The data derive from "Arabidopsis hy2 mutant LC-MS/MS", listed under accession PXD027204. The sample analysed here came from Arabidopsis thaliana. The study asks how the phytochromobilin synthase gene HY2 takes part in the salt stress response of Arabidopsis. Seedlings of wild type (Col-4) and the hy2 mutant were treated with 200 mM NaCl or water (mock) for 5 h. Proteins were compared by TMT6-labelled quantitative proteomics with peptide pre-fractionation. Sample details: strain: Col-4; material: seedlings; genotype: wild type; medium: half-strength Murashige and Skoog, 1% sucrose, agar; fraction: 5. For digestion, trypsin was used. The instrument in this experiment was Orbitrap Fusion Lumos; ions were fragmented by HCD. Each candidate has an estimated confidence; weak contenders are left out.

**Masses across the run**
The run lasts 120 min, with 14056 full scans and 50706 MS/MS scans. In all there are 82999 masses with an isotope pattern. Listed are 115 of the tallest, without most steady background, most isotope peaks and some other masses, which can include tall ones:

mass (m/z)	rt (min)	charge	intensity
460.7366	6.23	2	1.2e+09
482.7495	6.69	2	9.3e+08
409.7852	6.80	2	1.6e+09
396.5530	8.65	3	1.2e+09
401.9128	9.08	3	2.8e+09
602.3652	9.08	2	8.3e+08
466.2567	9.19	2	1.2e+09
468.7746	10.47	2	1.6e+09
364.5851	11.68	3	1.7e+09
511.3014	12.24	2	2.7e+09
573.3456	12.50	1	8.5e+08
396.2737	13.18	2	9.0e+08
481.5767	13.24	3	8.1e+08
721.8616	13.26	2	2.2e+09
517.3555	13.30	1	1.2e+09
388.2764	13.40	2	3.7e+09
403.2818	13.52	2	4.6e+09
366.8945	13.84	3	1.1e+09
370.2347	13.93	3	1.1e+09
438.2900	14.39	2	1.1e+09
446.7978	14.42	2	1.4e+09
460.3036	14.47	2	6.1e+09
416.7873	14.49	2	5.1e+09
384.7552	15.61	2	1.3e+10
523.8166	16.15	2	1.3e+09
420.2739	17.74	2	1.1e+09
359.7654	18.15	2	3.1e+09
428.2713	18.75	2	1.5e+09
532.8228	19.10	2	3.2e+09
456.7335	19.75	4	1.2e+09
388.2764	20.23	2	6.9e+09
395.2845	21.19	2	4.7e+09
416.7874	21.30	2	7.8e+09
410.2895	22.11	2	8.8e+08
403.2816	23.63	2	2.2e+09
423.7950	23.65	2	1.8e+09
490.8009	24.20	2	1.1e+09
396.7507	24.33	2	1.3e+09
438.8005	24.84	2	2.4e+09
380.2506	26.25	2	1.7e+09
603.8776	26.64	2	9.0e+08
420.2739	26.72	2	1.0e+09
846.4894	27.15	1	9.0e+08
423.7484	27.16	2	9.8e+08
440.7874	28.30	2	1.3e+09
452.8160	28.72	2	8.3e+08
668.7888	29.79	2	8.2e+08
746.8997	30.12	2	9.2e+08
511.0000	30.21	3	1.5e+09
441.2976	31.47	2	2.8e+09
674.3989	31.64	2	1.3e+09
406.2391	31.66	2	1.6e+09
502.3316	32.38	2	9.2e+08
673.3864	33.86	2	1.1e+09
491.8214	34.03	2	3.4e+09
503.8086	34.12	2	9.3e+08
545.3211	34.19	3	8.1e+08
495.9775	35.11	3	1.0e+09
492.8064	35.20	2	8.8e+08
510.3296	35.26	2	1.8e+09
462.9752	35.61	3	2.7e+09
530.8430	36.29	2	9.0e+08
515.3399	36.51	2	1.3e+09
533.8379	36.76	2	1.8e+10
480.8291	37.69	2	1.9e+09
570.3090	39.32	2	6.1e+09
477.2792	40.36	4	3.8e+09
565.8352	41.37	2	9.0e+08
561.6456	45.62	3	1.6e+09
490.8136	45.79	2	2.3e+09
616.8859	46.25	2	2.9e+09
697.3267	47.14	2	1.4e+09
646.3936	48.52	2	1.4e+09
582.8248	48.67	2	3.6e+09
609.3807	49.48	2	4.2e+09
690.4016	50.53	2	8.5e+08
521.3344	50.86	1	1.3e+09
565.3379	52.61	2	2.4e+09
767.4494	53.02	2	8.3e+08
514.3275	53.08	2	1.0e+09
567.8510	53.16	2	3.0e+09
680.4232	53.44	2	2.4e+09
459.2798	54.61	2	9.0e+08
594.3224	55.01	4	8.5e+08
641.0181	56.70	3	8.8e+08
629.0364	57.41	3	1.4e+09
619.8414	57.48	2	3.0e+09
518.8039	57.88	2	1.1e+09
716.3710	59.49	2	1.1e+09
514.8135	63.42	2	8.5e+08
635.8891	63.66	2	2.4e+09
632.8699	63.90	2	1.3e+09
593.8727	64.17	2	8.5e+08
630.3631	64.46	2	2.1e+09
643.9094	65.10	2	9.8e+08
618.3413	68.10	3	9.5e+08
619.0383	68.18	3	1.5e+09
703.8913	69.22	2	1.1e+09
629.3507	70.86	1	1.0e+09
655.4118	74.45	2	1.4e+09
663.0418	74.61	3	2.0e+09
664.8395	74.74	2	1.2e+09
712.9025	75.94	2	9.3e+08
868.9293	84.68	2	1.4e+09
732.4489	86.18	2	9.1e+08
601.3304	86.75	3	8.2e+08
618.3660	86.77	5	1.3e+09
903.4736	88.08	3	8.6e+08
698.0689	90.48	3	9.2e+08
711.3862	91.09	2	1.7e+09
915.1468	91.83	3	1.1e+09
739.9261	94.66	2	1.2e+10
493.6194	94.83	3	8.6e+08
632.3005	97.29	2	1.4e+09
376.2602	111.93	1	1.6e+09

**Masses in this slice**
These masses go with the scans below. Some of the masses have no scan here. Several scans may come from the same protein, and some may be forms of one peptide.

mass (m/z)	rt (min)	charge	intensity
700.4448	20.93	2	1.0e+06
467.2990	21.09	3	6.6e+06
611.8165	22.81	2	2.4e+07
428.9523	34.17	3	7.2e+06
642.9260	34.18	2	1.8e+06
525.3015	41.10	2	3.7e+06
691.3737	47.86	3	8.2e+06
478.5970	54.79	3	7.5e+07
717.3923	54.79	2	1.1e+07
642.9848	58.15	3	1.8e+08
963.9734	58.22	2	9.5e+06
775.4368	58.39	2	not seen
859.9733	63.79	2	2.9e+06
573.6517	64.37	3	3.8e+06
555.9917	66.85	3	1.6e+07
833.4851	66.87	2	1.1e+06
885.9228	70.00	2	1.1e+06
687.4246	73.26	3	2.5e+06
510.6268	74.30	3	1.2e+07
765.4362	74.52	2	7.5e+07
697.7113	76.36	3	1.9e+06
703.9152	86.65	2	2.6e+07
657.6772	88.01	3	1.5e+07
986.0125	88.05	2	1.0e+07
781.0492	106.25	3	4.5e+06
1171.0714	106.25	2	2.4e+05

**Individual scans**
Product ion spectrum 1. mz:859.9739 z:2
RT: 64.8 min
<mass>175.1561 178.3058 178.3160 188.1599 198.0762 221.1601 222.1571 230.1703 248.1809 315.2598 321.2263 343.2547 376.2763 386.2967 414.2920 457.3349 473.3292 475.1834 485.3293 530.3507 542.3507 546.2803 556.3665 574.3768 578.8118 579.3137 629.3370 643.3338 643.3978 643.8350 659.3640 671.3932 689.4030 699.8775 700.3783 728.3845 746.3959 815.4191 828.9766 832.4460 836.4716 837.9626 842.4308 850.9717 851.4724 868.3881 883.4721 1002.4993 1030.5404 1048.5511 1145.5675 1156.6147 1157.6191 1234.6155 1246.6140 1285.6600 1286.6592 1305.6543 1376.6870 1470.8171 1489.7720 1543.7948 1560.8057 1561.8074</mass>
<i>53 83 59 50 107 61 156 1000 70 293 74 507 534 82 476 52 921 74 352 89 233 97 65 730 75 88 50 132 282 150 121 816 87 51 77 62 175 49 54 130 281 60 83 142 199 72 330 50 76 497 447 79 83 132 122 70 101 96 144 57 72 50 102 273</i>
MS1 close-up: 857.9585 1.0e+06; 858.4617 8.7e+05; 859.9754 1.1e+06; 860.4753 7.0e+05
Fragment assignments:
y1 +K(+229.16): 376.2763
y2 +P: 473.3292
y3 +T: 574.3768
y4 +D: 689.4030
y5 +F: 836.4716
y7 +PD: 1048.5511
y9 +GE: 1234.6155
y10 +A: 1305.6543
y11 +A: 1376.6870
b1 +(+229.16)-L: 343.2547
b2 +A: 414.2920
b3 +A: 485.3293
b4 +G: 542.3507
b5 +E: 671.3932
b7 +PD: 883.4721
b8 +F: 1030.5404
b9 +D: 1145.5675
b10 +T: 1246.6140
y3-H2O: 556.3665
a1: 315.2598
a2: 386.2967
a3: 457.3349
a5: 643.3978
p-H2O²⁺: 850.9717
internal-PDFD: 475.1834
tag ion: 230.1703
p-H2O²⁺ M+1: 851.4724
Likeliest peptide: (+229.16)-LAAGEPDFDTPK(+229.16)
How sure: 0.99

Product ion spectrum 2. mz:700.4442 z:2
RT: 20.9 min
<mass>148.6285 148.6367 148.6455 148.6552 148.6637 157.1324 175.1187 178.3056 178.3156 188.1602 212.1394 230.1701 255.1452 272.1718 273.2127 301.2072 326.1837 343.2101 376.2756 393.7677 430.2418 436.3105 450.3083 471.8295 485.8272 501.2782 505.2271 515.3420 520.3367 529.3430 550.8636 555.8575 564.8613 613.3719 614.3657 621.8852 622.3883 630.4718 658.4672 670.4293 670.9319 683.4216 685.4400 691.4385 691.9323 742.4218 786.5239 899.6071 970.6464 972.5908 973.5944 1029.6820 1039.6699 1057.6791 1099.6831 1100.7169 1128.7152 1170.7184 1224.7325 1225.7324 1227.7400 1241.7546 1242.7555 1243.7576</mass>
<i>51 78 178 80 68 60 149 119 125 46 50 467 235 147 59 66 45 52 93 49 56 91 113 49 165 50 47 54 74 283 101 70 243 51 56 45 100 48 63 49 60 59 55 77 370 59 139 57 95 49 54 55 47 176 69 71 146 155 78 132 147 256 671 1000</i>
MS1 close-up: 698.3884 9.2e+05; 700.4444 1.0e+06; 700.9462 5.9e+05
Fragment assignments:
y1 +R: 175.1187
y2 +P: 272.1718
y3 +A: 343.2101
y4 +S: 430.2418
y5 +A: 501.2782
y6 +I: 614.3657
y7 +Q: 742.4218
y8 +K(+229.16): 1099.6831
b1 +(+229.16)-A: 301.2072
b2 +K(+229.16): 658.4672
b3 +Q: 786.5239
b4 +I: 899.6071
b4²⁺: 450.3083
b5 +A: 970.6464
b5²⁺: 485.8272
b6 +S: 1057.6791
b6²⁺: 529.3430
b7 +A: 1128.7152
b7²⁺: 564.8613
y2-NH3: 255.1452
y3-NH3: 326.1837
b6-H2O: 1039.6699
b6-H2O²⁺: 520.3367
b7-H2O²⁺: 555.8575
a1: 273.2127
a2: 630.4718
a6: 1029.6820
a7: 1100.7169
p-H2O²⁺: 691.4385
p-NH3²⁺: 691.9323
tag ion: 230.1701
Likeliest peptide: (+229.16)-AK(+229.16)QIASAPR
How sure: 0.99

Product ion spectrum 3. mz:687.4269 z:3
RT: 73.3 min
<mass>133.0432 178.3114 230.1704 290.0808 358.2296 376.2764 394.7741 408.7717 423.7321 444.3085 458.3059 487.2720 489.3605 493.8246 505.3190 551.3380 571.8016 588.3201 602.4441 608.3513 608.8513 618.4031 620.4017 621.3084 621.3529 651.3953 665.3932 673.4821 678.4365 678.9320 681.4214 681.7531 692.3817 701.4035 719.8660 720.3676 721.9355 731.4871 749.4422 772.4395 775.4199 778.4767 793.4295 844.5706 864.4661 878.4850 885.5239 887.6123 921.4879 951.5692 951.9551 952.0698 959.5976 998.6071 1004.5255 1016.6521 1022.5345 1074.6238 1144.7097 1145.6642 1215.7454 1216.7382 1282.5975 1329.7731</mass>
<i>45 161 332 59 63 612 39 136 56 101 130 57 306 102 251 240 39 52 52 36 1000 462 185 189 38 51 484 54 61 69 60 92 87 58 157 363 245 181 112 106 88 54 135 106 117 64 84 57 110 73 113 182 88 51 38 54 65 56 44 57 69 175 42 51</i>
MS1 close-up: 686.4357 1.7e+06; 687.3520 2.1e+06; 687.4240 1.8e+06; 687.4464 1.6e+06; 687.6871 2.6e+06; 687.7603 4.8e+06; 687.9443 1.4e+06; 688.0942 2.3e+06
Fragment assignments:
y1 +K(+229.16): 376.2764
y2 +E: 505.3190
y3 +L: 618.4031
y4 +I: 731.4871
y5 +L: 844.5706
y6 +D: 959.5976
y7 +D: 1074.6238
y8 +A: 1145.6642
b3²⁺ +(+229.16)-K(+229.16)TQ: 408.7717
b4²⁺ +V: 458.3059
b5²⁺ +A: 493.8246
b6²⁺ +D: 551.3380
b7²⁺ +D: 608.8513
b8 +L: 1329.7731
b8²⁺: 665.3932
b9²⁺ +I: 721.9355
b10²⁺ +L: 778.4767
p-H2O³⁺: 681.4214
p-NH3³⁺: 681.7531
tag ion: 230.1704
Likeliest peptide: (+229.16)-K(+229.16)TQVADDLILEK(+229.16)
How sure: 0.99

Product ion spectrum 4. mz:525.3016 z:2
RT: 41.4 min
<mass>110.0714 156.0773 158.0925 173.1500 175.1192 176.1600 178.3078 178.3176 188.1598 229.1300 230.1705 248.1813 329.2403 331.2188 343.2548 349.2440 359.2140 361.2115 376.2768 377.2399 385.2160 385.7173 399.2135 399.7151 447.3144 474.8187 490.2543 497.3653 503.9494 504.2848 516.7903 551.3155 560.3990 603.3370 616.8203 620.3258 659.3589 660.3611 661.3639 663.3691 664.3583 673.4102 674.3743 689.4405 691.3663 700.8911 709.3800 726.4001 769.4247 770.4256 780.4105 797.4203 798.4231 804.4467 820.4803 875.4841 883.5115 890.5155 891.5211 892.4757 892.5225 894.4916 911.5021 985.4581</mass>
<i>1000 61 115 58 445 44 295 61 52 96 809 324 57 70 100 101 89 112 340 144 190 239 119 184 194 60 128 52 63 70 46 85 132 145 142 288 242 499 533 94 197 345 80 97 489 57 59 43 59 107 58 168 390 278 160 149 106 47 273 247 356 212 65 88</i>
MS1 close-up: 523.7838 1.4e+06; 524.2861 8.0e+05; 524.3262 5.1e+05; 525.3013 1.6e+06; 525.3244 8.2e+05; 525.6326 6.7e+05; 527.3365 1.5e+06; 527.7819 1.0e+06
Fragment assignments:
y1 +R: 175.1192
b1 +(+229.16)-E: 359.2140
b3 +FN: 620.3258
b4 +A: 691.3663
b5 +L: 804.4467
b6 +A: 875.4841
y1-NH3: 158.0925
y2-NH3: 229.1300
a1: 331.2188
a4: 663.3691
p-NH3²⁺: 516.7903
tag ion: 230.1705
Likeliest peptide: (+229.16)-EFNALAR
How sure: 0.90

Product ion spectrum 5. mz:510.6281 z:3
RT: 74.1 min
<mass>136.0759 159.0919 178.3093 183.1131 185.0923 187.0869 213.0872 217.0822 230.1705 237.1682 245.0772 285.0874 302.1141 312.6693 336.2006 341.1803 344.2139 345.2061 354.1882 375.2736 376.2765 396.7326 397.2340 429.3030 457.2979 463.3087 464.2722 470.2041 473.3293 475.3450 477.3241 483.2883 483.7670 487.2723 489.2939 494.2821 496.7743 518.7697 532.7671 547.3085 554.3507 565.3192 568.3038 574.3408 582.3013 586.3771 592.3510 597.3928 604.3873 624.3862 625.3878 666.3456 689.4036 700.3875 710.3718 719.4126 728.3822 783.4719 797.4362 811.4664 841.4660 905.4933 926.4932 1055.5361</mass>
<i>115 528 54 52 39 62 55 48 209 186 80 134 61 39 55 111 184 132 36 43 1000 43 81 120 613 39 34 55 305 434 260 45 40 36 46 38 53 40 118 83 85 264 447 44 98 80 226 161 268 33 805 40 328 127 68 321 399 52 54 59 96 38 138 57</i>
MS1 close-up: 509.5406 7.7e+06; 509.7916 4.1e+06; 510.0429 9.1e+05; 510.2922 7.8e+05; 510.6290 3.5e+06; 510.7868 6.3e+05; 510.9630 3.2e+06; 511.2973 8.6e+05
Fragment assignments:
y1 +K(+229.16): 376.2765
y2 +V: 475.3450
y3 +E: 604.3873
y4 +D: 719.4126
y5 +W: 905.4933
b1 +(+229.16)-N: 344.2139
b2 +L: 457.2979
b3 +P: 554.3507
b4 +A: 625.3878
b5 +W: 811.4664
b6 +D: 926.4932
b7 +E: 1055.5361
y3-H2O: 586.3771
a2: 429.3030
a4: 597.3928
a5: 783.4719
internal-DE-CO: 217.0822
internal-DE: 245.0772
internal-WD: 302.1141
internal-PAWD: 470.2041
imm W: 159.0919
tag ion: 230.1705
Likeliest peptide: (+229.16)-NLPAWDEVK(+229.16)
How sure: 0.99

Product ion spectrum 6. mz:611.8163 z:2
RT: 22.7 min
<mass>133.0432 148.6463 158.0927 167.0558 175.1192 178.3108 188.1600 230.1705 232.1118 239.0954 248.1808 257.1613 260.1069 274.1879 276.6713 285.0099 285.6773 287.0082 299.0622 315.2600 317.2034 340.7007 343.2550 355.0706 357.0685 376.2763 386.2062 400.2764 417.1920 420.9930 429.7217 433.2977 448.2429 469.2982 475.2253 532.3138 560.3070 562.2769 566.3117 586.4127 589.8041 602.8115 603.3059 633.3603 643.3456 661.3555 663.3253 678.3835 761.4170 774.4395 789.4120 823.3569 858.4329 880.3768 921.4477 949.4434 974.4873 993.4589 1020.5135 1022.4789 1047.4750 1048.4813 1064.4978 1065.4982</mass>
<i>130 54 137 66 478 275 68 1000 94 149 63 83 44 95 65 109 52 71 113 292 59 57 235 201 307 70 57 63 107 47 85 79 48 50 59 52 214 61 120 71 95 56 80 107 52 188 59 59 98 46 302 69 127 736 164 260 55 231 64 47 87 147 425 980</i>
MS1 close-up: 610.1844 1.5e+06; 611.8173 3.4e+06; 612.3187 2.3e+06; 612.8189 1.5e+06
Fragment assignments:
y1 +R: 175.1192
y2 +V: 274.1879
y4 +QC(+57.02): 562.2769
y5 +T: 663.3253
y6 +C(+57.02): 823.3569
y7 +G: 880.3768
b1 +(+229.16)-I: 343.2550
b2 +G: 400.2764
b3 +C(+57.02): 560.3070
b4 +T: 661.3555
b5 +Q: 789.4120
b6 +C(+57.02): 949.4434
y1-NH3: 158.0927
y2-NH3: 257.1613
y3-NH3: 417.1920
b4-H2O: 643.3456
a1: 315.2600
a3: 532.3138
a4: 633.3603
a5: 761.4170
a6: 921.4477
p-H2O²⁺: 602.8115
p-NH3²⁺: 603.3059
imm C(cam): 133.0432
tag ion: 230.1705
Likeliest peptide: (+229.16)-IGC(+57.02)TQC(+57.02)VR
How sure: 0.99

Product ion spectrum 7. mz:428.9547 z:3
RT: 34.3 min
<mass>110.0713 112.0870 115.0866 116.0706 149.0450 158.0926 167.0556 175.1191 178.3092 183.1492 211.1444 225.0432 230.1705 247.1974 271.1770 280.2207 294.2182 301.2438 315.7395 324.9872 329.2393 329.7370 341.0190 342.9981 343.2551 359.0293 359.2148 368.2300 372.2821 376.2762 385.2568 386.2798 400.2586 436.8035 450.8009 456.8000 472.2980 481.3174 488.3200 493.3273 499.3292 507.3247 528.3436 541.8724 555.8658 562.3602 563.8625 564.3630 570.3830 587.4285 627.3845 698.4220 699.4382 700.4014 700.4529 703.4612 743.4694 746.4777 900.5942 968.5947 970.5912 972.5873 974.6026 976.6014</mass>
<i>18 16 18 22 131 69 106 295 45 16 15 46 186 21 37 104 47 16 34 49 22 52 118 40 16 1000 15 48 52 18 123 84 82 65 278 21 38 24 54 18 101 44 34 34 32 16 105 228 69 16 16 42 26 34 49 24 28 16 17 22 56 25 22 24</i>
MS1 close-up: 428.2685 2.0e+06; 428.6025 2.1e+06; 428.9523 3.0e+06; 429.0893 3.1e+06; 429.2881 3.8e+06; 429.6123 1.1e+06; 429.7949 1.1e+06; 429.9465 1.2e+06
Fragment assignments:
y1 +R: 175.1191
y3 +PL: 385.2568
y5 +LE: 627.3845
y6 +A: 698.4220
b1 +(+229.16)-K(+229.16): 587.4285
b1²⁺: 294.2182
b2²⁺ +A: 329.7370
b3²⁺ +L: 386.2798
b4 +E: 900.5942
b4²⁺: 450.8009
b5²⁺ +P: 499.3292
b6²⁺ +L: 555.8658
y1-NH3: 158.0926
y2-NH3: 271.1770
y3-NH3: 368.2300
imm R-NH3: 112.0870
tag ion: 230.1705
Likeliest peptide: (+229.16)-K(+229.16)ALEPLR
How sure: 0.90

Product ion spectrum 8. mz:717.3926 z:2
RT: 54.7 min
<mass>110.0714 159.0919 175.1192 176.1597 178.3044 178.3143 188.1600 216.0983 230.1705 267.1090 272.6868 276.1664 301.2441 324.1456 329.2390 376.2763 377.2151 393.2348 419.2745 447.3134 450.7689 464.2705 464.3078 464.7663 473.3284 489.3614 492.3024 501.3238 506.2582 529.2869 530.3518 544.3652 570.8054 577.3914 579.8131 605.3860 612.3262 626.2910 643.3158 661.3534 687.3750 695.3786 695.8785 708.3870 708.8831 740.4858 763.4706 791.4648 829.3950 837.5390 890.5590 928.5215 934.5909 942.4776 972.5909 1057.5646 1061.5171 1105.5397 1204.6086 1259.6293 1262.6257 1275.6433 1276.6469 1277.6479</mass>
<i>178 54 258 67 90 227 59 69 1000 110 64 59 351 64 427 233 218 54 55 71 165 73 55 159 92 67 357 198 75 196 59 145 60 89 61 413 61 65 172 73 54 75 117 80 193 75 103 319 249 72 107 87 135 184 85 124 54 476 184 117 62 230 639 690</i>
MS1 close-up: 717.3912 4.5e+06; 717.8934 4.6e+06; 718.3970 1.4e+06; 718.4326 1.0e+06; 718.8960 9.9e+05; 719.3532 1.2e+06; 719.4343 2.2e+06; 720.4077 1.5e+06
Fragment assignments:
y1 +R: 175.1192
y2 +T: 276.1664
y3 +T: 377.2151
y4 +E: 506.2582
y5 +H: 643.3158
y6 +W: 829.3950
y7 +L: 942.4776
y8 +Y: 1105.5397
b1 +(+229.16)-V: 329.2390
b2 +Y: 492.3024
b3 +L: 605.3860
b4 +W: 791.4648
b5 +H: 928.5215
b5²⁺: 464.7663
b6 +E: 1057.5646
b6²⁺: 529.2869
b7²⁺ +T: 579.8131
y5-NH3: 626.2910
b7-H2O²⁺: 570.8054
a1: 301.2441
a2: 464.3078
a3: 577.3914
a4: 763.4706
p-H2O²⁺: 708.3870
p-NH3²⁺: 708.8831
internal-HE: 267.1090
internal-WH: 324.1456
imm H: 110.0714
imm W: 159.0919
tag ion: 230.1705
Likeliest peptide: (+229.16)-VYLWHETTR
How sure: 0.99

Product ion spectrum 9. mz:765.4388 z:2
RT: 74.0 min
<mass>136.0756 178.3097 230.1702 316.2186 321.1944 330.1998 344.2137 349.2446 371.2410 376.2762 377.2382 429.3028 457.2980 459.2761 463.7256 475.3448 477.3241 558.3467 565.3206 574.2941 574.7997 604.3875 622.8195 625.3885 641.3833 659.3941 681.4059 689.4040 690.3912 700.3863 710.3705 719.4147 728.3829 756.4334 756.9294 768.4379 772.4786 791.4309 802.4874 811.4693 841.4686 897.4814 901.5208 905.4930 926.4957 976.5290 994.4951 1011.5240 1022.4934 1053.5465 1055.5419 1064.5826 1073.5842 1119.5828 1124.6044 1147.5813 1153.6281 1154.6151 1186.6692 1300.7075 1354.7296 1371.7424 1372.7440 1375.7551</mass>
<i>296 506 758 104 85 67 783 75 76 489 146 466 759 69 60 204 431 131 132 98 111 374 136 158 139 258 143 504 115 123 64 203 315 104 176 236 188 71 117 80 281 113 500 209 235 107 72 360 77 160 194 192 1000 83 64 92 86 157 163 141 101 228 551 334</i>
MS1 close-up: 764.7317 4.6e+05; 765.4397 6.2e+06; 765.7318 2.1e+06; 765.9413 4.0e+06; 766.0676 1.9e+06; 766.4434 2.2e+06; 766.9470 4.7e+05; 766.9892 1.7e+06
The same neutral mass as scan 5, in a different charge state and at about the same time. The peaks in common include that scan's b5, b6, b7, y1, y2, y3, y4 and y5.
Fragment assignments:
y1 +K(+229.16): 376.2762
y2 +V: 475.3448
y3 +E: 604.3875
y4 +D: 719.4147
y5 +W: 905.4930
y6 +A: 976.5290
y7 +P: 1073.5842
y8 +L: 1186.6692
b1 +(+229.16)-N: 344.2137
b2 +L: 457.2980
b4 +PA: 625.3885
b5 +W: 811.4693
b6 +D: 926.4957
b7 +E: 1055.5419
b8 +V: 1154.6151
a1: 316.2186
a2: 429.3028
p-H2O²⁺: 756.4334
p-NH3²⁺: 756.9294
tag ion: 230.1702
Likeliest peptide: (+229.16)-NLPAWDEVK(+229.16)
How sure: 0.99
Likely co-fragmented peptide: (+229.16)-FSTYLPDTK(+229.16) [z=2] - y2 477.3241, b3 565.3206, y4 689.4040, b4 728.3829, y5 802.4874, b5 841.4686, b7 1053.5465, y8 1153.6281

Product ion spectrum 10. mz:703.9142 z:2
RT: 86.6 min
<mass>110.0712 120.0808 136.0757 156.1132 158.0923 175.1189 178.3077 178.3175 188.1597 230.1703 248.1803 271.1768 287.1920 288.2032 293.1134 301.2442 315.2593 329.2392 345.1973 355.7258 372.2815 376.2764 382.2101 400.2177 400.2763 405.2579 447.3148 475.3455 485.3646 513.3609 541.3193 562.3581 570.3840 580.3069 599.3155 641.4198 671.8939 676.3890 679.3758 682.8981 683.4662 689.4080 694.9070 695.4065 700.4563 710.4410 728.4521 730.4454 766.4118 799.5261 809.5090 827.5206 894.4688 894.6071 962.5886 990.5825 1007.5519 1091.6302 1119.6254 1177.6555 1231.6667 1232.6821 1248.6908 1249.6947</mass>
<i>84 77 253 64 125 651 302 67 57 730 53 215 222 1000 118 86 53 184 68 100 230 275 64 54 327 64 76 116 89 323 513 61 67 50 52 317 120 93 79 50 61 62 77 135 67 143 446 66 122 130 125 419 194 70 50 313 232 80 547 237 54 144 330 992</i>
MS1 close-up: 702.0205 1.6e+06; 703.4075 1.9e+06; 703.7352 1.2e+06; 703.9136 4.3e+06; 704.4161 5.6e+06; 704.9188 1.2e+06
Fragment assignments:
y1 +R: 175.1189
y2 +L: 288.2032
y4 +YE: 580.3069
y5 +V: 679.3758
y6 +S: 766.4118
y7 +Q: 894.4688
y8 +I: 1007.5519
b1 +(+229.16)-G: 287.1920
b2 +L: 400.2763
b3 +I: 513.3609
b4 +Q: 641.4198
b5 +S: 728.4521
b6 +V: 827.5206
b7 +Y: 990.5825
b8 +E: 1119.6254
y1-NH3: 158.0923
y2-NH3: 271.1768
y3-NH3: 400.2177
b5-H2O: 710.4410
b6-H2O: 809.5090
a2: 372.2815
a3: 485.3646
a5: 700.4563
a6: 799.5261
a7: 962.5886
a8: 1091.6302
p-H2O²⁺: 694.9070
p-NH3²⁺: 695.4065
internal-YE: 293.1134
imm Y: 136.0757
tag ion: 230.1703
Likeliest peptide: (+229.16)-GLIQSVYELR
How sure: 0.99

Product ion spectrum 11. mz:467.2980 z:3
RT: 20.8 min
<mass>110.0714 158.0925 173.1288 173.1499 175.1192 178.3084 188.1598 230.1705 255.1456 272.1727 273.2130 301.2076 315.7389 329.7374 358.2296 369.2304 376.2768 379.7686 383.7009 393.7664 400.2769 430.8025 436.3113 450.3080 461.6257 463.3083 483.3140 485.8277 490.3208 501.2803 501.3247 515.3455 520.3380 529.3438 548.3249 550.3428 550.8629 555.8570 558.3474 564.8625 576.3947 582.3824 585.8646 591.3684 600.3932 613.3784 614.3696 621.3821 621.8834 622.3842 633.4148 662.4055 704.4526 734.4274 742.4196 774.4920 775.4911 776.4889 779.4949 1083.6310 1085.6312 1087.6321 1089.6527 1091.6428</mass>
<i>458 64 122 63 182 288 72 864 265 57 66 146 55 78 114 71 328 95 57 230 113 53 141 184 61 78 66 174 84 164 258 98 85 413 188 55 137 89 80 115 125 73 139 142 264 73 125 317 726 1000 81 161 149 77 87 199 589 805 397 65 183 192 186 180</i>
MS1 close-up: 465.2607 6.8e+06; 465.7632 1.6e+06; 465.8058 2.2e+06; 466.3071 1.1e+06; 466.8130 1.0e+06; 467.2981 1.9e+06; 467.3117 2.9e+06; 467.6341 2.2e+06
The same neutral mass as scan 2, at another charge and at about the same time. Shared peaks include that scan's b5²⁺, b6²⁺, b7²⁺, y1, y2, y5, y6 and y7.
Fragment assignments:
y1 +R: 175.1192
y2 +P: 272.1727
y5 +ASA: 501.2803
y6 +I: 614.3696
y7 +Q: 742.4196
y8²⁺ +K(+229.16): 550.3428
b1 +(+229.16)-A: 301.2076
b2²⁺ +K(+229.16): 329.7374
b3²⁺ +Q: 393.7664
b4²⁺ +I: 450.3080
b5²⁺ +A: 485.8277
b6²⁺ +S: 529.3438
b7²⁺ +A: 564.8625
y1-NH3: 158.0925
y2-NH3: 255.1456
b6-H2O²⁺: 520.3380
b7-H2O²⁺: 555.8570
a1: 273.2130
p-NH3³⁺: 461.6257
tag ion: 230.1705
Likeliest peptide: (+229.16)-AK(+229.16)QIASAPR
How sure: 0.99

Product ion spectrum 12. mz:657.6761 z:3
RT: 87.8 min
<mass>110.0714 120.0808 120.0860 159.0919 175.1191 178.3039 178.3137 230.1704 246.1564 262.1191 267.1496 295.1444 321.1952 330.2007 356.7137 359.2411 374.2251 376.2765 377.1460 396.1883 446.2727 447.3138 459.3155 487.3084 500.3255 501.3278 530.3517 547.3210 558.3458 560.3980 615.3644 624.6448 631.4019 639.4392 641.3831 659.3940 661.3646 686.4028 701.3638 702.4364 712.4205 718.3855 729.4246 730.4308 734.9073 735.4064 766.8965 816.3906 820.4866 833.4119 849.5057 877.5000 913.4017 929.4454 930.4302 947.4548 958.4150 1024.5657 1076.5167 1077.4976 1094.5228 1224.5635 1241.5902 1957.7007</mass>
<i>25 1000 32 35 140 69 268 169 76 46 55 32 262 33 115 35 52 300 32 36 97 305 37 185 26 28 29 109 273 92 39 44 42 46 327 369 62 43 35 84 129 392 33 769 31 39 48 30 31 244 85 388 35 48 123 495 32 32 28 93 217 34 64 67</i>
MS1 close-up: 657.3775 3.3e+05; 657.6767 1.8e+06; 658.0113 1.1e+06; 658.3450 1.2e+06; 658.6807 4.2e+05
Fragment assignments:
y1 +R: 175.1191
y2 +A: 246.1564
y3 +L: 359.2411
y4 +S: 446.2727
y5 +T: 547.3210
y6 +N: 661.3646
y7 +G: 718.3855
y8 +D: 833.4119
y9 +N: 947.4548
y10 +F: 1094.5228
y11 +F: 1241.5902
b2 +(+229.16)-SG: 374.2251
b3 +L: 487.3084
b4 +A: 558.3458
b5 +T: 659.3940
b6 +A: 730.4308
b7 +F: 877.5000
b8 +F: 1024.5657
y7-NH3: 701.3638
y8-NH3: 816.3906
y9-H2O: 929.4454
y9-NH3: 930.4302
y10-H2O: 1076.5167
y10-NH3: 1077.4976
y11-NH3: 1224.5635
b5-H2O: 641.3831
b6-H2O: 712.4205
a3: 459.3155
a4: 530.3517
a5: 631.4019
a6: 702.4364
a7: 849.5057
internal-FN: 262.1191
internal-FF-CO: 267.1496
internal-FF: 295.1444
internal-FND: 377.1460
imm F: 120.0808
tag ion: 230.1704
Likeliest peptide: (+229.16)-SGLATAFFNDGNTSLAR
How sure: 0.99

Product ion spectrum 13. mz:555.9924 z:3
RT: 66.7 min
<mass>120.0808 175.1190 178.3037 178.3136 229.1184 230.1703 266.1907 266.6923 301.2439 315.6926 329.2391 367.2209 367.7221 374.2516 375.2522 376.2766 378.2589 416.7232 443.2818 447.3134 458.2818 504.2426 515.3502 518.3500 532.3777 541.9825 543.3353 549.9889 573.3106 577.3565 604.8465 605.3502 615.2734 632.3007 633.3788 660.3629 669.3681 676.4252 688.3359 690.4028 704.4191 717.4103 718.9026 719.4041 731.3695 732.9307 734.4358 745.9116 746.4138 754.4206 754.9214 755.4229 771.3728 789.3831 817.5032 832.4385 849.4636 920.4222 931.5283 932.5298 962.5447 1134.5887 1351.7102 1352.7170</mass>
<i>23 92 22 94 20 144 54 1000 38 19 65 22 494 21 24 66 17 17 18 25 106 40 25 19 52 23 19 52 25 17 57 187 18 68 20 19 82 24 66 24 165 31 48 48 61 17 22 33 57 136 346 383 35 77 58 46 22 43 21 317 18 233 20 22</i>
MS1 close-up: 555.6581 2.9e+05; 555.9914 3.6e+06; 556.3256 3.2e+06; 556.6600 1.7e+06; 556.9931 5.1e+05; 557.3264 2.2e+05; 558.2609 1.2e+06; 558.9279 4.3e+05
Fragment assignments:
y1 +R: 175.1190
y2 +K(+229.16): 532.3777
y2²⁺: 266.6923
y4 +SD: 734.4358
y4²⁺: 367.7221
y5 +D: 849.4636
y6 +L: 962.5447
y8²⁺ +FV: 604.8465
y9²⁺ +E: 669.3681
b1 +(+229.16)-V: 329.2391
b2 +E: 458.2818
b3 +F: 605.3502
b4 +V: 704.4191
b5 +L: 817.5032
b6 +D: 932.5298
b8 +SD: 1134.5887
y2-NH3: 515.3502
y3-NH3²⁺: 315.6926
y4-NH3: 717.4103
y5-NH3: 832.4385
y5-NH3²⁺: 416.7232
y9-H2O²⁺: 660.3629
a1: 301.2439
a3: 577.3565
a4: 676.4252
p-H2O³⁺: 549.9889
internal-LD: 229.1184
imm F: 120.0808
tag ion: 230.1703
Likeliest peptide: (+229.16)-VEFVLDSDK(+229.16)R
How sure: 0.99

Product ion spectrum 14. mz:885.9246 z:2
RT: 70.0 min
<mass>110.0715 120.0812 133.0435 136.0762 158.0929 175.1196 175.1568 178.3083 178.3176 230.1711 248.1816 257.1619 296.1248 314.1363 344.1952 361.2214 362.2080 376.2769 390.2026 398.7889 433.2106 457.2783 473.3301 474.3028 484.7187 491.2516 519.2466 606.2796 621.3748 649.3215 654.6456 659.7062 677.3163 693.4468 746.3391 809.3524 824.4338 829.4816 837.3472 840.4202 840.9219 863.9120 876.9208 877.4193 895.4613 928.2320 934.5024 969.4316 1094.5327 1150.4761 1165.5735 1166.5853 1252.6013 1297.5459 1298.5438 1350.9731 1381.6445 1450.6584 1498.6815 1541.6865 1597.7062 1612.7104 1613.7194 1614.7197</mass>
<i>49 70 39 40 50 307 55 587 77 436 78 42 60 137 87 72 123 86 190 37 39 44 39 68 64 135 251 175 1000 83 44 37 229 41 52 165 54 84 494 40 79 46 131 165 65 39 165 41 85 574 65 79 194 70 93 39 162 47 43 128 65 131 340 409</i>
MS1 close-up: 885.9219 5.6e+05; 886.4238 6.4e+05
Fragment assignments:
y1 +R: 175.1196
y3 +SV: 361.2214
y4 +L: 474.3028
y5 +F: 621.3748
y8 +PTD: 934.5024
y9 +C(+57.02): 1094.5327
y10 +A: 1165.5735
y11 +S: 1252.6013
y12 +E: 1381.6445
b1 +(+229.16)-C(+57.02): 390.2026
b2 +E: 519.2466
b3 +S: 606.2796
b4 +A: 677.3163
b5 +C(+57.02): 837.3472
b8 +PTD: 1150.4761
b9 +F: 1297.5459
y1-NH3: 158.0929
y2-NH3: 257.1619
y3-NH3: 344.1952
y4-NH3: 457.2783
a1: 362.2080
a2: 491.2516
a4: 649.3215
a5: 809.3524
p-H2O²⁺: 876.9208
p-NH3²⁺: 877.4193
internal-PTD-H2O: 296.1248
internal-PTD: 314.1363
imm F: 120.0812
imm C(cam): 133.0435
tag ion: 230.1711
y10 M+1: 1166.5853
b9 M+1: 1298.5438
Likeliest peptide: (+229.16)-C(+57.02)ESAC(+57.02)PTDFLSVR
How sure: 0.99

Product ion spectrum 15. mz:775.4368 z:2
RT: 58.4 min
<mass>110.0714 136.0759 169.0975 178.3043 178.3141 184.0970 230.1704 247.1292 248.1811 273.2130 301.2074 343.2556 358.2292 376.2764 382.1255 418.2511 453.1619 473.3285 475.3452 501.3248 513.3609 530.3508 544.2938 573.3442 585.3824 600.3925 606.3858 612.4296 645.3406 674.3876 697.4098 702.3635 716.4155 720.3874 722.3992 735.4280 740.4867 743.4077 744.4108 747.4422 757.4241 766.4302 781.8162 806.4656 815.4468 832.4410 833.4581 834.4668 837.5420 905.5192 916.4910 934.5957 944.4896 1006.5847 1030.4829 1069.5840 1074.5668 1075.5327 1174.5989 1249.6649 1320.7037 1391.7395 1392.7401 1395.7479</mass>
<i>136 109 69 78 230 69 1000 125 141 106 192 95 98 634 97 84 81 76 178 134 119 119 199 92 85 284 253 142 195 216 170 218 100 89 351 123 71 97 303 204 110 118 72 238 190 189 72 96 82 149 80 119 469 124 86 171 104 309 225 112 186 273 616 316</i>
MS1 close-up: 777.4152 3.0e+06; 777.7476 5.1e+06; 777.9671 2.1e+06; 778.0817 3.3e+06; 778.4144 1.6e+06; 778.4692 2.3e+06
Fragment assignments:
y1 +K(+229.16): 376.2764
y2 +V: 475.3452
y3 +M: 606.3858
y4 +E: 735.4280
y5 +A: 806.4656
y7 +TV: 1006.5847
y10 +GGE: 1249.6649
b1 +(+229.16)-A: 301.2074
b2 +G: 358.2292
b4 +GE: 544.2938
b5 +T: 645.3406
b6 +V: 744.4108
b7 +A: 815.4468
b8 +E: 944.4896
b9 +M: 1075.5327
b10 +V: 1174.5989
a1: 273.2130
a6: 716.4155
a8: 916.4910
p-H2O²⁺: 766.4302
tag ion: 230.1704
Likeliest peptide: (+229.16)-AGGETVAEMVK(+229.16)
How sure: 0.99

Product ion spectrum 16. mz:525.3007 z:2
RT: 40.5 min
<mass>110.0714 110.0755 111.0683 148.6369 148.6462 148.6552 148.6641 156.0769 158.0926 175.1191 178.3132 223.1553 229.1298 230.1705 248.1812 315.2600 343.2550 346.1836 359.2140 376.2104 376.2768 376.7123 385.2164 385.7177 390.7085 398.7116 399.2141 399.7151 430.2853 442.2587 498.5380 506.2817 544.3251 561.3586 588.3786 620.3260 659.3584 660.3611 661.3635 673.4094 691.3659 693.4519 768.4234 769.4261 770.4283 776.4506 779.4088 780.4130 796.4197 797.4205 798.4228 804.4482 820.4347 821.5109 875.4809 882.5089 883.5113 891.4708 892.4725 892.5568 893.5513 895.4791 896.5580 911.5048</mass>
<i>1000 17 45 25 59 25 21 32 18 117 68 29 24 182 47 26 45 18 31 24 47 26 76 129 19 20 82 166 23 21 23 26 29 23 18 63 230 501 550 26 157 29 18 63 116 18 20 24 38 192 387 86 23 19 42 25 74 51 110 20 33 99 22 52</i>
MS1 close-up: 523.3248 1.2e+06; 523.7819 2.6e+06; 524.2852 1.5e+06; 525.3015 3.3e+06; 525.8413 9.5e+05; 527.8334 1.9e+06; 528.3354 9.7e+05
The same precursor as scan 4. Shared peaks include that scan's b1, b3, b4, b5, b6 and y1.
Fragment assignments:
y1 +R: 175.1191
y4 +ALA: 430.2853
y5 +N: 544.3251
b1 +(+229.16)-E: 359.2140
b2 +F: 506.2817
b3 +N: 620.3260
b4 +A: 691.3659
b5 +L: 804.4482
b6 +A: 875.4809
y1-NH3: 158.0926
y2-NH3: 229.1298
a5: 776.4506
tag ion: 230.1705
Likeliest peptide: (+229.16)-EFNALAR
How sure: 0.90

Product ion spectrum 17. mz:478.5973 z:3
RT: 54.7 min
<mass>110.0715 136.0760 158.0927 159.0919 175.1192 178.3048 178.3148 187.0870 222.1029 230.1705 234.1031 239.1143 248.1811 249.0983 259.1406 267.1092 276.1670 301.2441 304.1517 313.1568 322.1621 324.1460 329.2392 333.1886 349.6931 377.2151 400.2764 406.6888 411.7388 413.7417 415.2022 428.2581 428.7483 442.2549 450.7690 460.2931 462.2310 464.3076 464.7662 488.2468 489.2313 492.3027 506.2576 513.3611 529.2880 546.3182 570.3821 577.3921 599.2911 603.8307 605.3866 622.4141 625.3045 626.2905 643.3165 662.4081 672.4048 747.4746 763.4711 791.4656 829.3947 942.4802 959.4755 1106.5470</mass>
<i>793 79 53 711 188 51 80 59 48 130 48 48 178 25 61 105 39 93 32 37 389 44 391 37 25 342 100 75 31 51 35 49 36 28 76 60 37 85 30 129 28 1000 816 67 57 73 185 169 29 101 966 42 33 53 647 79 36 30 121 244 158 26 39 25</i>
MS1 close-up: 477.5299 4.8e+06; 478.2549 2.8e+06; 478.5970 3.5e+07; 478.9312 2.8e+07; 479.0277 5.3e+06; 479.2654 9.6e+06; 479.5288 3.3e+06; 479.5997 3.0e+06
Same neutral mass as scan 8, at another charge and at about the same time. Recurring here: scan 8's b6²⁺, y1, y2, y3, y4, y5, y6 and y7.
Fragment assignments:
y1 +R: 175.1192
y2 +T: 276.1670
y3 +T: 377.2151
y4 +E: 506.2576
y5 +H: 643.3165
y5²⁺: 322.1621
y6 +W: 829.3947
y6²⁺: 415.2022
y7 +L: 942.4802
b1 +(+229.16)-V: 329.2392
b2 +Y: 492.3027
b3 +L: 605.3866
b4 +W: 791.4656
b5²⁺ +H: 464.7662
b6²⁺ +E: 529.2880
y1-NH3: 158.0927
y2-NH3: 259.1406
y4-H2O: 488.2468
y4-NH3: 489.2313
y5-H2O: 625.3045
y5-NH3: 626.2905
y5-H2O²⁺: 313.1568
y6-NH3²⁺: 406.6888
a1: 301.2441
a2: 464.3076
a3: 577.3921
a4: 763.4711
internal-HE-CO: 239.1143
internal-HE-H2O: 249.0983
internal-HE: 267.1092
internal-WH: 324.1460
imm H: 110.0715
imm Y: 136.0760
imm W: 159.0919
tag ion: 230.1705
Likeliest peptide: (+229.16)-VYLWHETTR
How sure: 0.99

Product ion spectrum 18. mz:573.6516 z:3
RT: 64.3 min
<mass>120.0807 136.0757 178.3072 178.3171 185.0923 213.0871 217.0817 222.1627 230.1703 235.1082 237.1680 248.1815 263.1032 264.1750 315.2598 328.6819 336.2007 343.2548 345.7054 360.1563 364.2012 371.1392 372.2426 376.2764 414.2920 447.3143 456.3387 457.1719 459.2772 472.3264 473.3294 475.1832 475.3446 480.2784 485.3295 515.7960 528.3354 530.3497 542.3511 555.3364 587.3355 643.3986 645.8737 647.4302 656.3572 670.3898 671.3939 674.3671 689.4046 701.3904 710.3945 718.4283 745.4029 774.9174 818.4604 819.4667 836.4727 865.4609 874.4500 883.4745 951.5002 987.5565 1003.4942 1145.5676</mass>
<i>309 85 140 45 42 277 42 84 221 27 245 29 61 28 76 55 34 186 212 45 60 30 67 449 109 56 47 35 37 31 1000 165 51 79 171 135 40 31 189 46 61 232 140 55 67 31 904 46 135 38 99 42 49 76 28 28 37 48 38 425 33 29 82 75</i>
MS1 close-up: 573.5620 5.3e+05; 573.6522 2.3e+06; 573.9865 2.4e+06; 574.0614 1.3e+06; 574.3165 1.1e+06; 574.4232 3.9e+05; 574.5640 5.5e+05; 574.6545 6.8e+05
The same neutral mass as scan 1, in a different charge state and at about the same time. Recurring here: that scan's b4, b5, b7, b9, y1, y2, y4 and y5.
Fragment assignments:
y1 +K(+229.16): 376.2764
y2 +P: 473.3294
y2²⁺: 237.1680
y4 +DT: 689.4046
y5 +F: 836.4727
y6 +D: 951.5002
b1 +(+229.16)-L: 343.2548
b2 +A: 414.2920
b3 +A: 485.3295
b4 +G: 542.3511
b5 +E: 671.3939
b7 +PD: 883.4745
b9 +FD: 1145.5676
y4-H2O²⁺: 336.2007
y5-H2O: 818.4604
b7-H2O: 865.4609
a1: 315.2598
a5: 643.3986
internal-PD-CO: 185.0923
internal-PD: 213.0871
internal-DT: 217.0817
internal-DF-CO: 235.1082
internal-DF: 263.1032
internal-PDF: 360.1563
internal-PDFD: 475.1832
imm F: 120.0807
tag ion: 230.1703
y5-H2O M+1: 819.4667
Likeliest peptide: (+229.16)-LAAGEPDFDTPK(+229.16)
How sure: 0.99
Likely co-fragmented peptide: (+229.16)-AASQSAEEFLASENRPK(+229.16) [z=4] - b2 372.2426, b3 459.2772, b4 587.3355, b5 674.3671, b6 745.4029, b7 874.4500, b8 1003.4942

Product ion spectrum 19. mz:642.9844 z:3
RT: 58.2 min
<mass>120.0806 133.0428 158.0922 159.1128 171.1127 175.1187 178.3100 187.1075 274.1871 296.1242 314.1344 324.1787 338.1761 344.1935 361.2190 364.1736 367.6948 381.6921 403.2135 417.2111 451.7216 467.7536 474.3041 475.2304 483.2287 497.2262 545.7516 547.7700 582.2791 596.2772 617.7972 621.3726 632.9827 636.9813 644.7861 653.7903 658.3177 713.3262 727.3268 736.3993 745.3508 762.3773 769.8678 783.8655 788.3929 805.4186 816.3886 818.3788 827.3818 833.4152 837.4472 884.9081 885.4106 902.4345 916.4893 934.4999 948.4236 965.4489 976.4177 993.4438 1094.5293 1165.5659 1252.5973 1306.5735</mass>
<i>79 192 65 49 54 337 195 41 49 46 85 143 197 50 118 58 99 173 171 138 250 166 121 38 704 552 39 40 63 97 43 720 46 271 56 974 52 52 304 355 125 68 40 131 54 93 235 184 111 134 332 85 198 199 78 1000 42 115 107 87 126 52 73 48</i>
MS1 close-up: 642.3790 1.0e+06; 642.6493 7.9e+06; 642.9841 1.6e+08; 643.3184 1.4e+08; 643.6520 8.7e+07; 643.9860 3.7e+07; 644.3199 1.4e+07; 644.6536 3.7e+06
Against scan 14, the neutral mass is about 156.10 Da heavier. Shared peaks include scan 14's y1, y3, y4, y5, y8, y9, y10 and y11. Shifted by that mass: that scan's b3 to 762.3773 (b4 here), b4 to 833.4152 (b5 here), b5 to 993.4438 (b6 here), b8 to 1306.5735 (b9 here).
Fragment assignments:
y1 +R: 175.1187
y2 +V: 274.1871
y3 +S: 361.2190
y4 +L: 474.3041
y5 +F: 621.3726
y6 +D: 736.3993
y7 +T: 837.4472
y8 +P: 934.4999
y8²⁺: 467.7536
y9 +C(+57.02): 1094.5293
y9²⁺: 547.7700
y10 +A: 1165.5659
y11 +S: 1252.5973
b3²⁺ +(+229.16)-RC(+57.02)E: 338.1761
b4 +S: 762.3773
b4²⁺: 381.6921
b5 +A: 833.4152
b5²⁺: 417.2111
b6 +C(+57.02): 993.4438
b6²⁺: 497.2262
b7²⁺ +P: 545.7516
b8²⁺ +T: 596.2772
b9 +D: 1306.5735
b9²⁺: 653.7903
b10²⁺ +F: 727.3268
b11²⁺ +L: 783.8655
b12²⁺ +S: 827.3818
y1-NH3: 158.0922
y3-NH3: 344.1935
y8-H2O: 916.4893
y11-H2O²⁺: 617.7972
b3-NH3: 658.3177
b4-NH3: 745.3508
b5-NH3: 816.3886
b6-NH3: 976.4177
b9-H2O²⁺: 644.7861
b12-H2O²⁺: 818.3788
a5: 805.4186
a6: 965.4489
p-H2O³⁺: 636.9813
internal-SV-CO: 159.1128
internal-SV: 187.1075
internal-PTD-H2O: 296.1242
internal-PTD: 314.1344
imm F: 120.0806
imm C(cam): 133.0428
Likeliest peptide: (+229.16)-RC(+57.02)ESAC(+57.02)PTDFLSVR
How sure: 0.99

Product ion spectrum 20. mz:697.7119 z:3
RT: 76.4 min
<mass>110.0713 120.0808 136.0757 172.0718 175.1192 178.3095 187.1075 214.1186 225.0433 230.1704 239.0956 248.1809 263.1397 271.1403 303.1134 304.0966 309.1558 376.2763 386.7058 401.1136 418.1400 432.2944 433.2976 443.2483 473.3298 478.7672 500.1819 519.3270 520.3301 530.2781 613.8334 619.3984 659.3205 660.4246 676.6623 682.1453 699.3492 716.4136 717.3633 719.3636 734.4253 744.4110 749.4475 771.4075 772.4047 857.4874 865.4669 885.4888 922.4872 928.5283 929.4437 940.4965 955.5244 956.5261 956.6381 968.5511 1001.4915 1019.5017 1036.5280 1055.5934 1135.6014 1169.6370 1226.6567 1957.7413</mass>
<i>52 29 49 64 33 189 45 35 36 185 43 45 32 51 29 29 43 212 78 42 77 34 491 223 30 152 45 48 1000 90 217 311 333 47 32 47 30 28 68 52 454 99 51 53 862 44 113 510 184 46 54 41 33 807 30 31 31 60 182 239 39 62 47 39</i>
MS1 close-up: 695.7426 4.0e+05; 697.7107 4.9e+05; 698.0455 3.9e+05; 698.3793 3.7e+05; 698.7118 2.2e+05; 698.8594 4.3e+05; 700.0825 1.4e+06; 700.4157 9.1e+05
Fragment assignments:
y1 +K(+229.16): 376.2763
y2 +G: 433.2976
y3 +S: 520.3301
y4 +V: 619.3984
y5 +D: 734.4253
y6 +M: 865.4669
y7 +G: 922.4872
y8 +N: 1036.5280
y9 +V: 1135.6014
b3 +(+229.16)-QGD: 530.2781
b4 +E: 659.3205
b5 +I: 772.4047
b6 +L: 885.4888
b7 +A: 956.5261
b8 +V: 1055.5934
b9 +N: 1169.6370
b10 +G: 1226.6567
y5-H2O: 716.4136
y8-NH3: 1019.5017
a5: 744.4110
a7: 928.5283
internal-NG: 172.0718
internal-VS: 187.1075
internal-VN: 214.1186
internal-VNG: 271.1403
internal-NGM: 303.1134
internal-GMD: 304.0966
internal-NGMD: 418.1400
tag ion: 230.1704
Likeliest peptide: (+229.16)-QGDEILAVNGMDVSGK(+229.16)
How sure: 0.99

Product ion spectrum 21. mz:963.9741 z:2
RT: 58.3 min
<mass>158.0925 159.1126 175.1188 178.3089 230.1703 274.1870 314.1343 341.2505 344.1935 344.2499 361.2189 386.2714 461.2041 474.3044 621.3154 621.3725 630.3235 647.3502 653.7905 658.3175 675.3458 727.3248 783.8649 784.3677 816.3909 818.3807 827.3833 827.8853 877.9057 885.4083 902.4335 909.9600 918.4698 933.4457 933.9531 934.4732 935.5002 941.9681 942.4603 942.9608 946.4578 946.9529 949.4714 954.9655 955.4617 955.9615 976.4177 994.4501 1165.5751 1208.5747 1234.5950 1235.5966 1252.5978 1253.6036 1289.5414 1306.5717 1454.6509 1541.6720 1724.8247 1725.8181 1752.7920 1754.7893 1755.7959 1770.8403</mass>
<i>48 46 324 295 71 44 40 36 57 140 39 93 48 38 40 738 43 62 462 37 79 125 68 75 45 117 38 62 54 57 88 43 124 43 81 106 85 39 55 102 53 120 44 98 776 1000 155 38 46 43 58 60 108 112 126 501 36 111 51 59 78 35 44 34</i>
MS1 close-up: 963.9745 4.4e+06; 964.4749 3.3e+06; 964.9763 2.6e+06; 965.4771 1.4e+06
The same neutral mass as scan 19, in a different charge state and at about the same time. The peaks in common include scan 19's b12²⁺, y1, y2, y3, y4, y5, y10 and y11.
Fragment assignments:
y1 +R: 175.1188
y2 +V: 274.1870
y3 +S: 361.2189
y4 +L: 474.3044
y5 +F: 621.3725
y10: 1165.5751
y11 +S: 1252.5978
y13 +C(+57.02)E: 1541.6720
b1 +(+229.16)-R: 386.2714
b3 +C(+57.02)E: 675.3458
b9: 1306.5717
b9²⁺: 653.7905
b10²⁺ +F: 727.3248
b11²⁺ +L: 783.8649
b12²⁺ +S: 827.3833
y1-NH3: 158.0925
y3-NH3: 344.1935
y11-H2O: 1234.5950
b3-NH3: 658.3175
b5-NH3: 816.3909
b6-NH3: 976.4177
b9-NH3: 1289.5414
b12-H2O²⁺: 818.3807
a3: 647.3502
p-H2O²⁺: 954.9655
p-NH3²⁺: 955.4617
internal-PTD: 314.1343
internal-PTDF: 461.2041
tag ion: 230.1703
b11²⁺ M+1: 784.3677
b12²⁺ M+1: 827.8853
p-NH3²⁺ M+1: 955.9615
y11-H2O M+1: 1235.5966
y11 M+1: 1253.6036
Likeliest peptide: (+229.16)-RC(+57.02)ESAC(+57.02)PTDFLSVR
How sure: 0.99

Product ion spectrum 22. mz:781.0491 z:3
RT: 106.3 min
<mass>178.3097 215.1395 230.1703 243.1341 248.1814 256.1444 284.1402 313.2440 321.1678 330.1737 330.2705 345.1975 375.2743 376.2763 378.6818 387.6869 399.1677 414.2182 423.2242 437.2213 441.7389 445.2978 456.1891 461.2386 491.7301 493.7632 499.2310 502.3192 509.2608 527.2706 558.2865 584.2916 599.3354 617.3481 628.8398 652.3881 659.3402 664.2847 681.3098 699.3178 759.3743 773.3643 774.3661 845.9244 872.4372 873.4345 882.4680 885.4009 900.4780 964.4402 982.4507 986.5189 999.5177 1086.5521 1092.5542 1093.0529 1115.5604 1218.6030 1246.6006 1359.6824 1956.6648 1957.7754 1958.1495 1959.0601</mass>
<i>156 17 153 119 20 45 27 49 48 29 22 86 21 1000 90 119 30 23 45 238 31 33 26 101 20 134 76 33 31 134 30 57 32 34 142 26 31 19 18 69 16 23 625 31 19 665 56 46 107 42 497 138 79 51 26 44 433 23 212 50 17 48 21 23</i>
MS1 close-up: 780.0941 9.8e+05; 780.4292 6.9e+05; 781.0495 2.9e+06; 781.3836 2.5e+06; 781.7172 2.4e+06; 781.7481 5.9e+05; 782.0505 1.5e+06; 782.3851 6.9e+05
Fragment assignments:
y1 +K(+229.16): 376.2763
y2 +C(+47.98): 527.2706
y3 +G: 584.2916
y4 +D: 699.3178
y5 +W: 885.4009
y6 +P: 982.4507
y6²⁺: 491.7301
b2 +(+229.16)-AC(+57.02): 461.2386
b3 +P: 558.2865
b4 +T: 659.3402
b5 +D: 774.3661
b6 +V: 873.4345
b7 +L: 986.5189
b8 +E: 1115.5604
b9 +M: 1246.6006
b10 +I: 1359.6824
y2-H2O: 509.2608
y4-H2O: 681.3098
y6-H2O: 964.4402
a9: 1218.6030
internal-LE-CO: 215.1395
internal-LE: 243.1341
internal-PW-CO: 256.1444
internal-PW: 284.1402
internal-PWD: 399.1677
internal-PWDG: 456.1891
tag ion: 230.1703
Likeliest peptide: (+229.16)-AC(+57.02)PTDVLEMIPWDGC(+47.98)K(+229.16)
How sure: 0.90

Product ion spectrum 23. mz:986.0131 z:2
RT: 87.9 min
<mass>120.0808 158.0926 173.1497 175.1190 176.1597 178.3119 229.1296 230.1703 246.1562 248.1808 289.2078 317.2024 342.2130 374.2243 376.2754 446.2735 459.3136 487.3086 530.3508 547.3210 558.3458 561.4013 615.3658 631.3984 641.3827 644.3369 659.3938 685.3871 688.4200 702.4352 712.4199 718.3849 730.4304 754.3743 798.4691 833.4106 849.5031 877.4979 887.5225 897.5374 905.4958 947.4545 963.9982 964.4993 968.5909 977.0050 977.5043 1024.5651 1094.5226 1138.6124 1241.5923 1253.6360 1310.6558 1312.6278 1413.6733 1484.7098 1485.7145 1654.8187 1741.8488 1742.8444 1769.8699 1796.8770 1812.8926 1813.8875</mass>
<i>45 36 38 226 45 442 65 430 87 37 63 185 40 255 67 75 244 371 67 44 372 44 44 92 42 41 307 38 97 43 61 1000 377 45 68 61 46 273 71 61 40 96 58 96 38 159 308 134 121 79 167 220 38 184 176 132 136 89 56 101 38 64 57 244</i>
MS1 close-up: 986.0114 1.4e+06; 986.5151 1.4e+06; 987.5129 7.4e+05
Same neutral mass as scan 12, in a different charge state and at about the same time. The peaks in common include scan 12's y2, y4, y5, y7, y8, y9, y10 and y11.
Fragment assignments:
y1 +R: 175.1190
y2 +A: 246.1562
y4 +SL: 446.2735
y5 +T: 547.3210
y7 +GN: 718.3849
y8 +D: 833.4106
y9 +N: 947.4545
y10 +F: 1094.5226
y11 +F: 1241.5923
y12 +A: 1312.6278
y13 +T: 1413.6733
y14 +A: 1484.7098
y16 +GL: 1654.8187
b1 +(+229.16)-S: 317.2024
b2 +G: 374.2243
b3 +L: 487.3086
b4 +A: 558.3458
b5 +T: 659.3938
b6 +A: 730.4304
b7 +F: 877.4979
b8 +F: 1024.5651
b9 +N: 1138.6124
b10 +D: 1253.6360
b11 +G: 1310.6558
y1-NH3: 158.0926
y2-NH3: 229.1296
y3-NH3: 342.2130
y6-NH3: 644.3369
b5-H2O: 641.3827
b6-H2O: 712.4199
a1: 289.2078
a3: 459.3136
a4: 530.3508
a5: 631.3984
a6: 702.4352
a7: 849.5031
p-H2O²⁺: 977.0050
p-NH3²⁺: 977.5043
imm F: 120.0808
tag ion: 230.1703
y14 M+1: 1485.7145
Likeliest peptide: (+229.16)-SGLATAFFNDGNTSLAR
How sure: 0.99

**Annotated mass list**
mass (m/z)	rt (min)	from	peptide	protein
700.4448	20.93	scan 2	(+229.16)-AK(+229.16)QIASAPR	psaC
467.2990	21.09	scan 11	(+229.16)-AK(+229.16)QIASAPR	psaC
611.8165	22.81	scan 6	(+229.16)-IGC(+57.02)TQC(+57.02)VR	psaC
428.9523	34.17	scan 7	(+229.16)-K(+229.16)ALEPLR	PAT
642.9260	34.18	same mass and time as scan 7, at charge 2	(+229.16)-K(+229.16)ALEPLR	PAT
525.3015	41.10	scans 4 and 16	(+229.16)-EFNALAR	CTPA1
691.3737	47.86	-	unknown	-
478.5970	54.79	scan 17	(+229.16)-VYLWHETTR	psaC
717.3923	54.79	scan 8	(+229.16)-VYLWHETTR	psaC
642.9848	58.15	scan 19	(+229.16)-RC(+57.02)ESAC(+57.02)PTDFLSVR	psaC
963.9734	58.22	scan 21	(+229.16)-RC(+57.02)ESAC(+57.02)PTDFLSVR	psaC
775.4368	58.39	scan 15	(+229.16)-AGGETVAEMVK(+229.16)	PAT
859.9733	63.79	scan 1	(+229.16)-LAAGEPDFDTPK(+229.16)	PAT
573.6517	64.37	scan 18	(+229.16)-LAAGEPDFDTPK(+229.16)	PAT
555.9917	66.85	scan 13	(+229.16)-VEFVLDSDK(+229.16)R	RH37
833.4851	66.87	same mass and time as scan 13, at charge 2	(+229.16)-VEFVLDSDK(+229.16)R	RH37
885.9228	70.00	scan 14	(+229.16)-C(+57.02)ESAC(+57.02)PTDFLSVR	psaC
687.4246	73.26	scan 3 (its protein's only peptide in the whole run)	(+229.16)-K(+229.16)TQVADDLILEK(+229.16)	P5CSB (rests on one peptide)
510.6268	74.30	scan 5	(+229.16)-NLPAWDEVK(+229.16)	CTPA1
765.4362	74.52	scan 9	(+229.16)-NLPAWDEVK(+229.16)	CTPA1
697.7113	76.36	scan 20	(+229.16)-QGDEILAVNGMDVSGK(+229.16)	CTPA1
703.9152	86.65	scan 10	(+229.16)-GLIQSVYELR	CTPA1
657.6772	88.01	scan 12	(+229.16)-SGLATAFFNDGNTSLAR	RH37
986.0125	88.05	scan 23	(+229.16)-SGLATAFFNDGNTSLAR	RH37
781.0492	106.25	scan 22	(+229.16)-AC(+57.02)PTDVLEMIPWDGC(+47.98)K(+229.16)	psaC
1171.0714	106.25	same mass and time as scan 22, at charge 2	(+229.16)-AC(+57.02)PTDVLEMIPWDGC(+47.98)K(+229.16)	psaC

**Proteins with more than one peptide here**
- Scans 1, 7, 15 and 18: 3 peptides of Bifunctional aspartate aminotransferase and glutamate/aspartate-prephenate aminotransferase (PAT, Q9SIE1). These scans cover residues 104-115, 356-366 and 464-470 of its 475 residues.
- Scans 2, 6, 8, 11, 14, 17, 19, 21 and 22: 6 peptides of Photosystem I iron-sulfur center (psaC, P62090). These scans cover residues 12-44 and 53-75 of its 81 residues.
- Scans 4, 5, 9, 10, 16 and 20: 4 peptides of Carboxyl-terminal-processing peptidase 1, chloroplastic (CTPA1, F4KHG6). These scans cover residues 234-249, 314-320, 429-438 and 469-477 of its 489 residues.
- Scans 12, 13 and 23: 2 peptides of DEAD-box ATP-dependent RNA helicase 37 (RH37, Q84W89). These scans cover residues 390-399 and 515-531 of its 633 residues.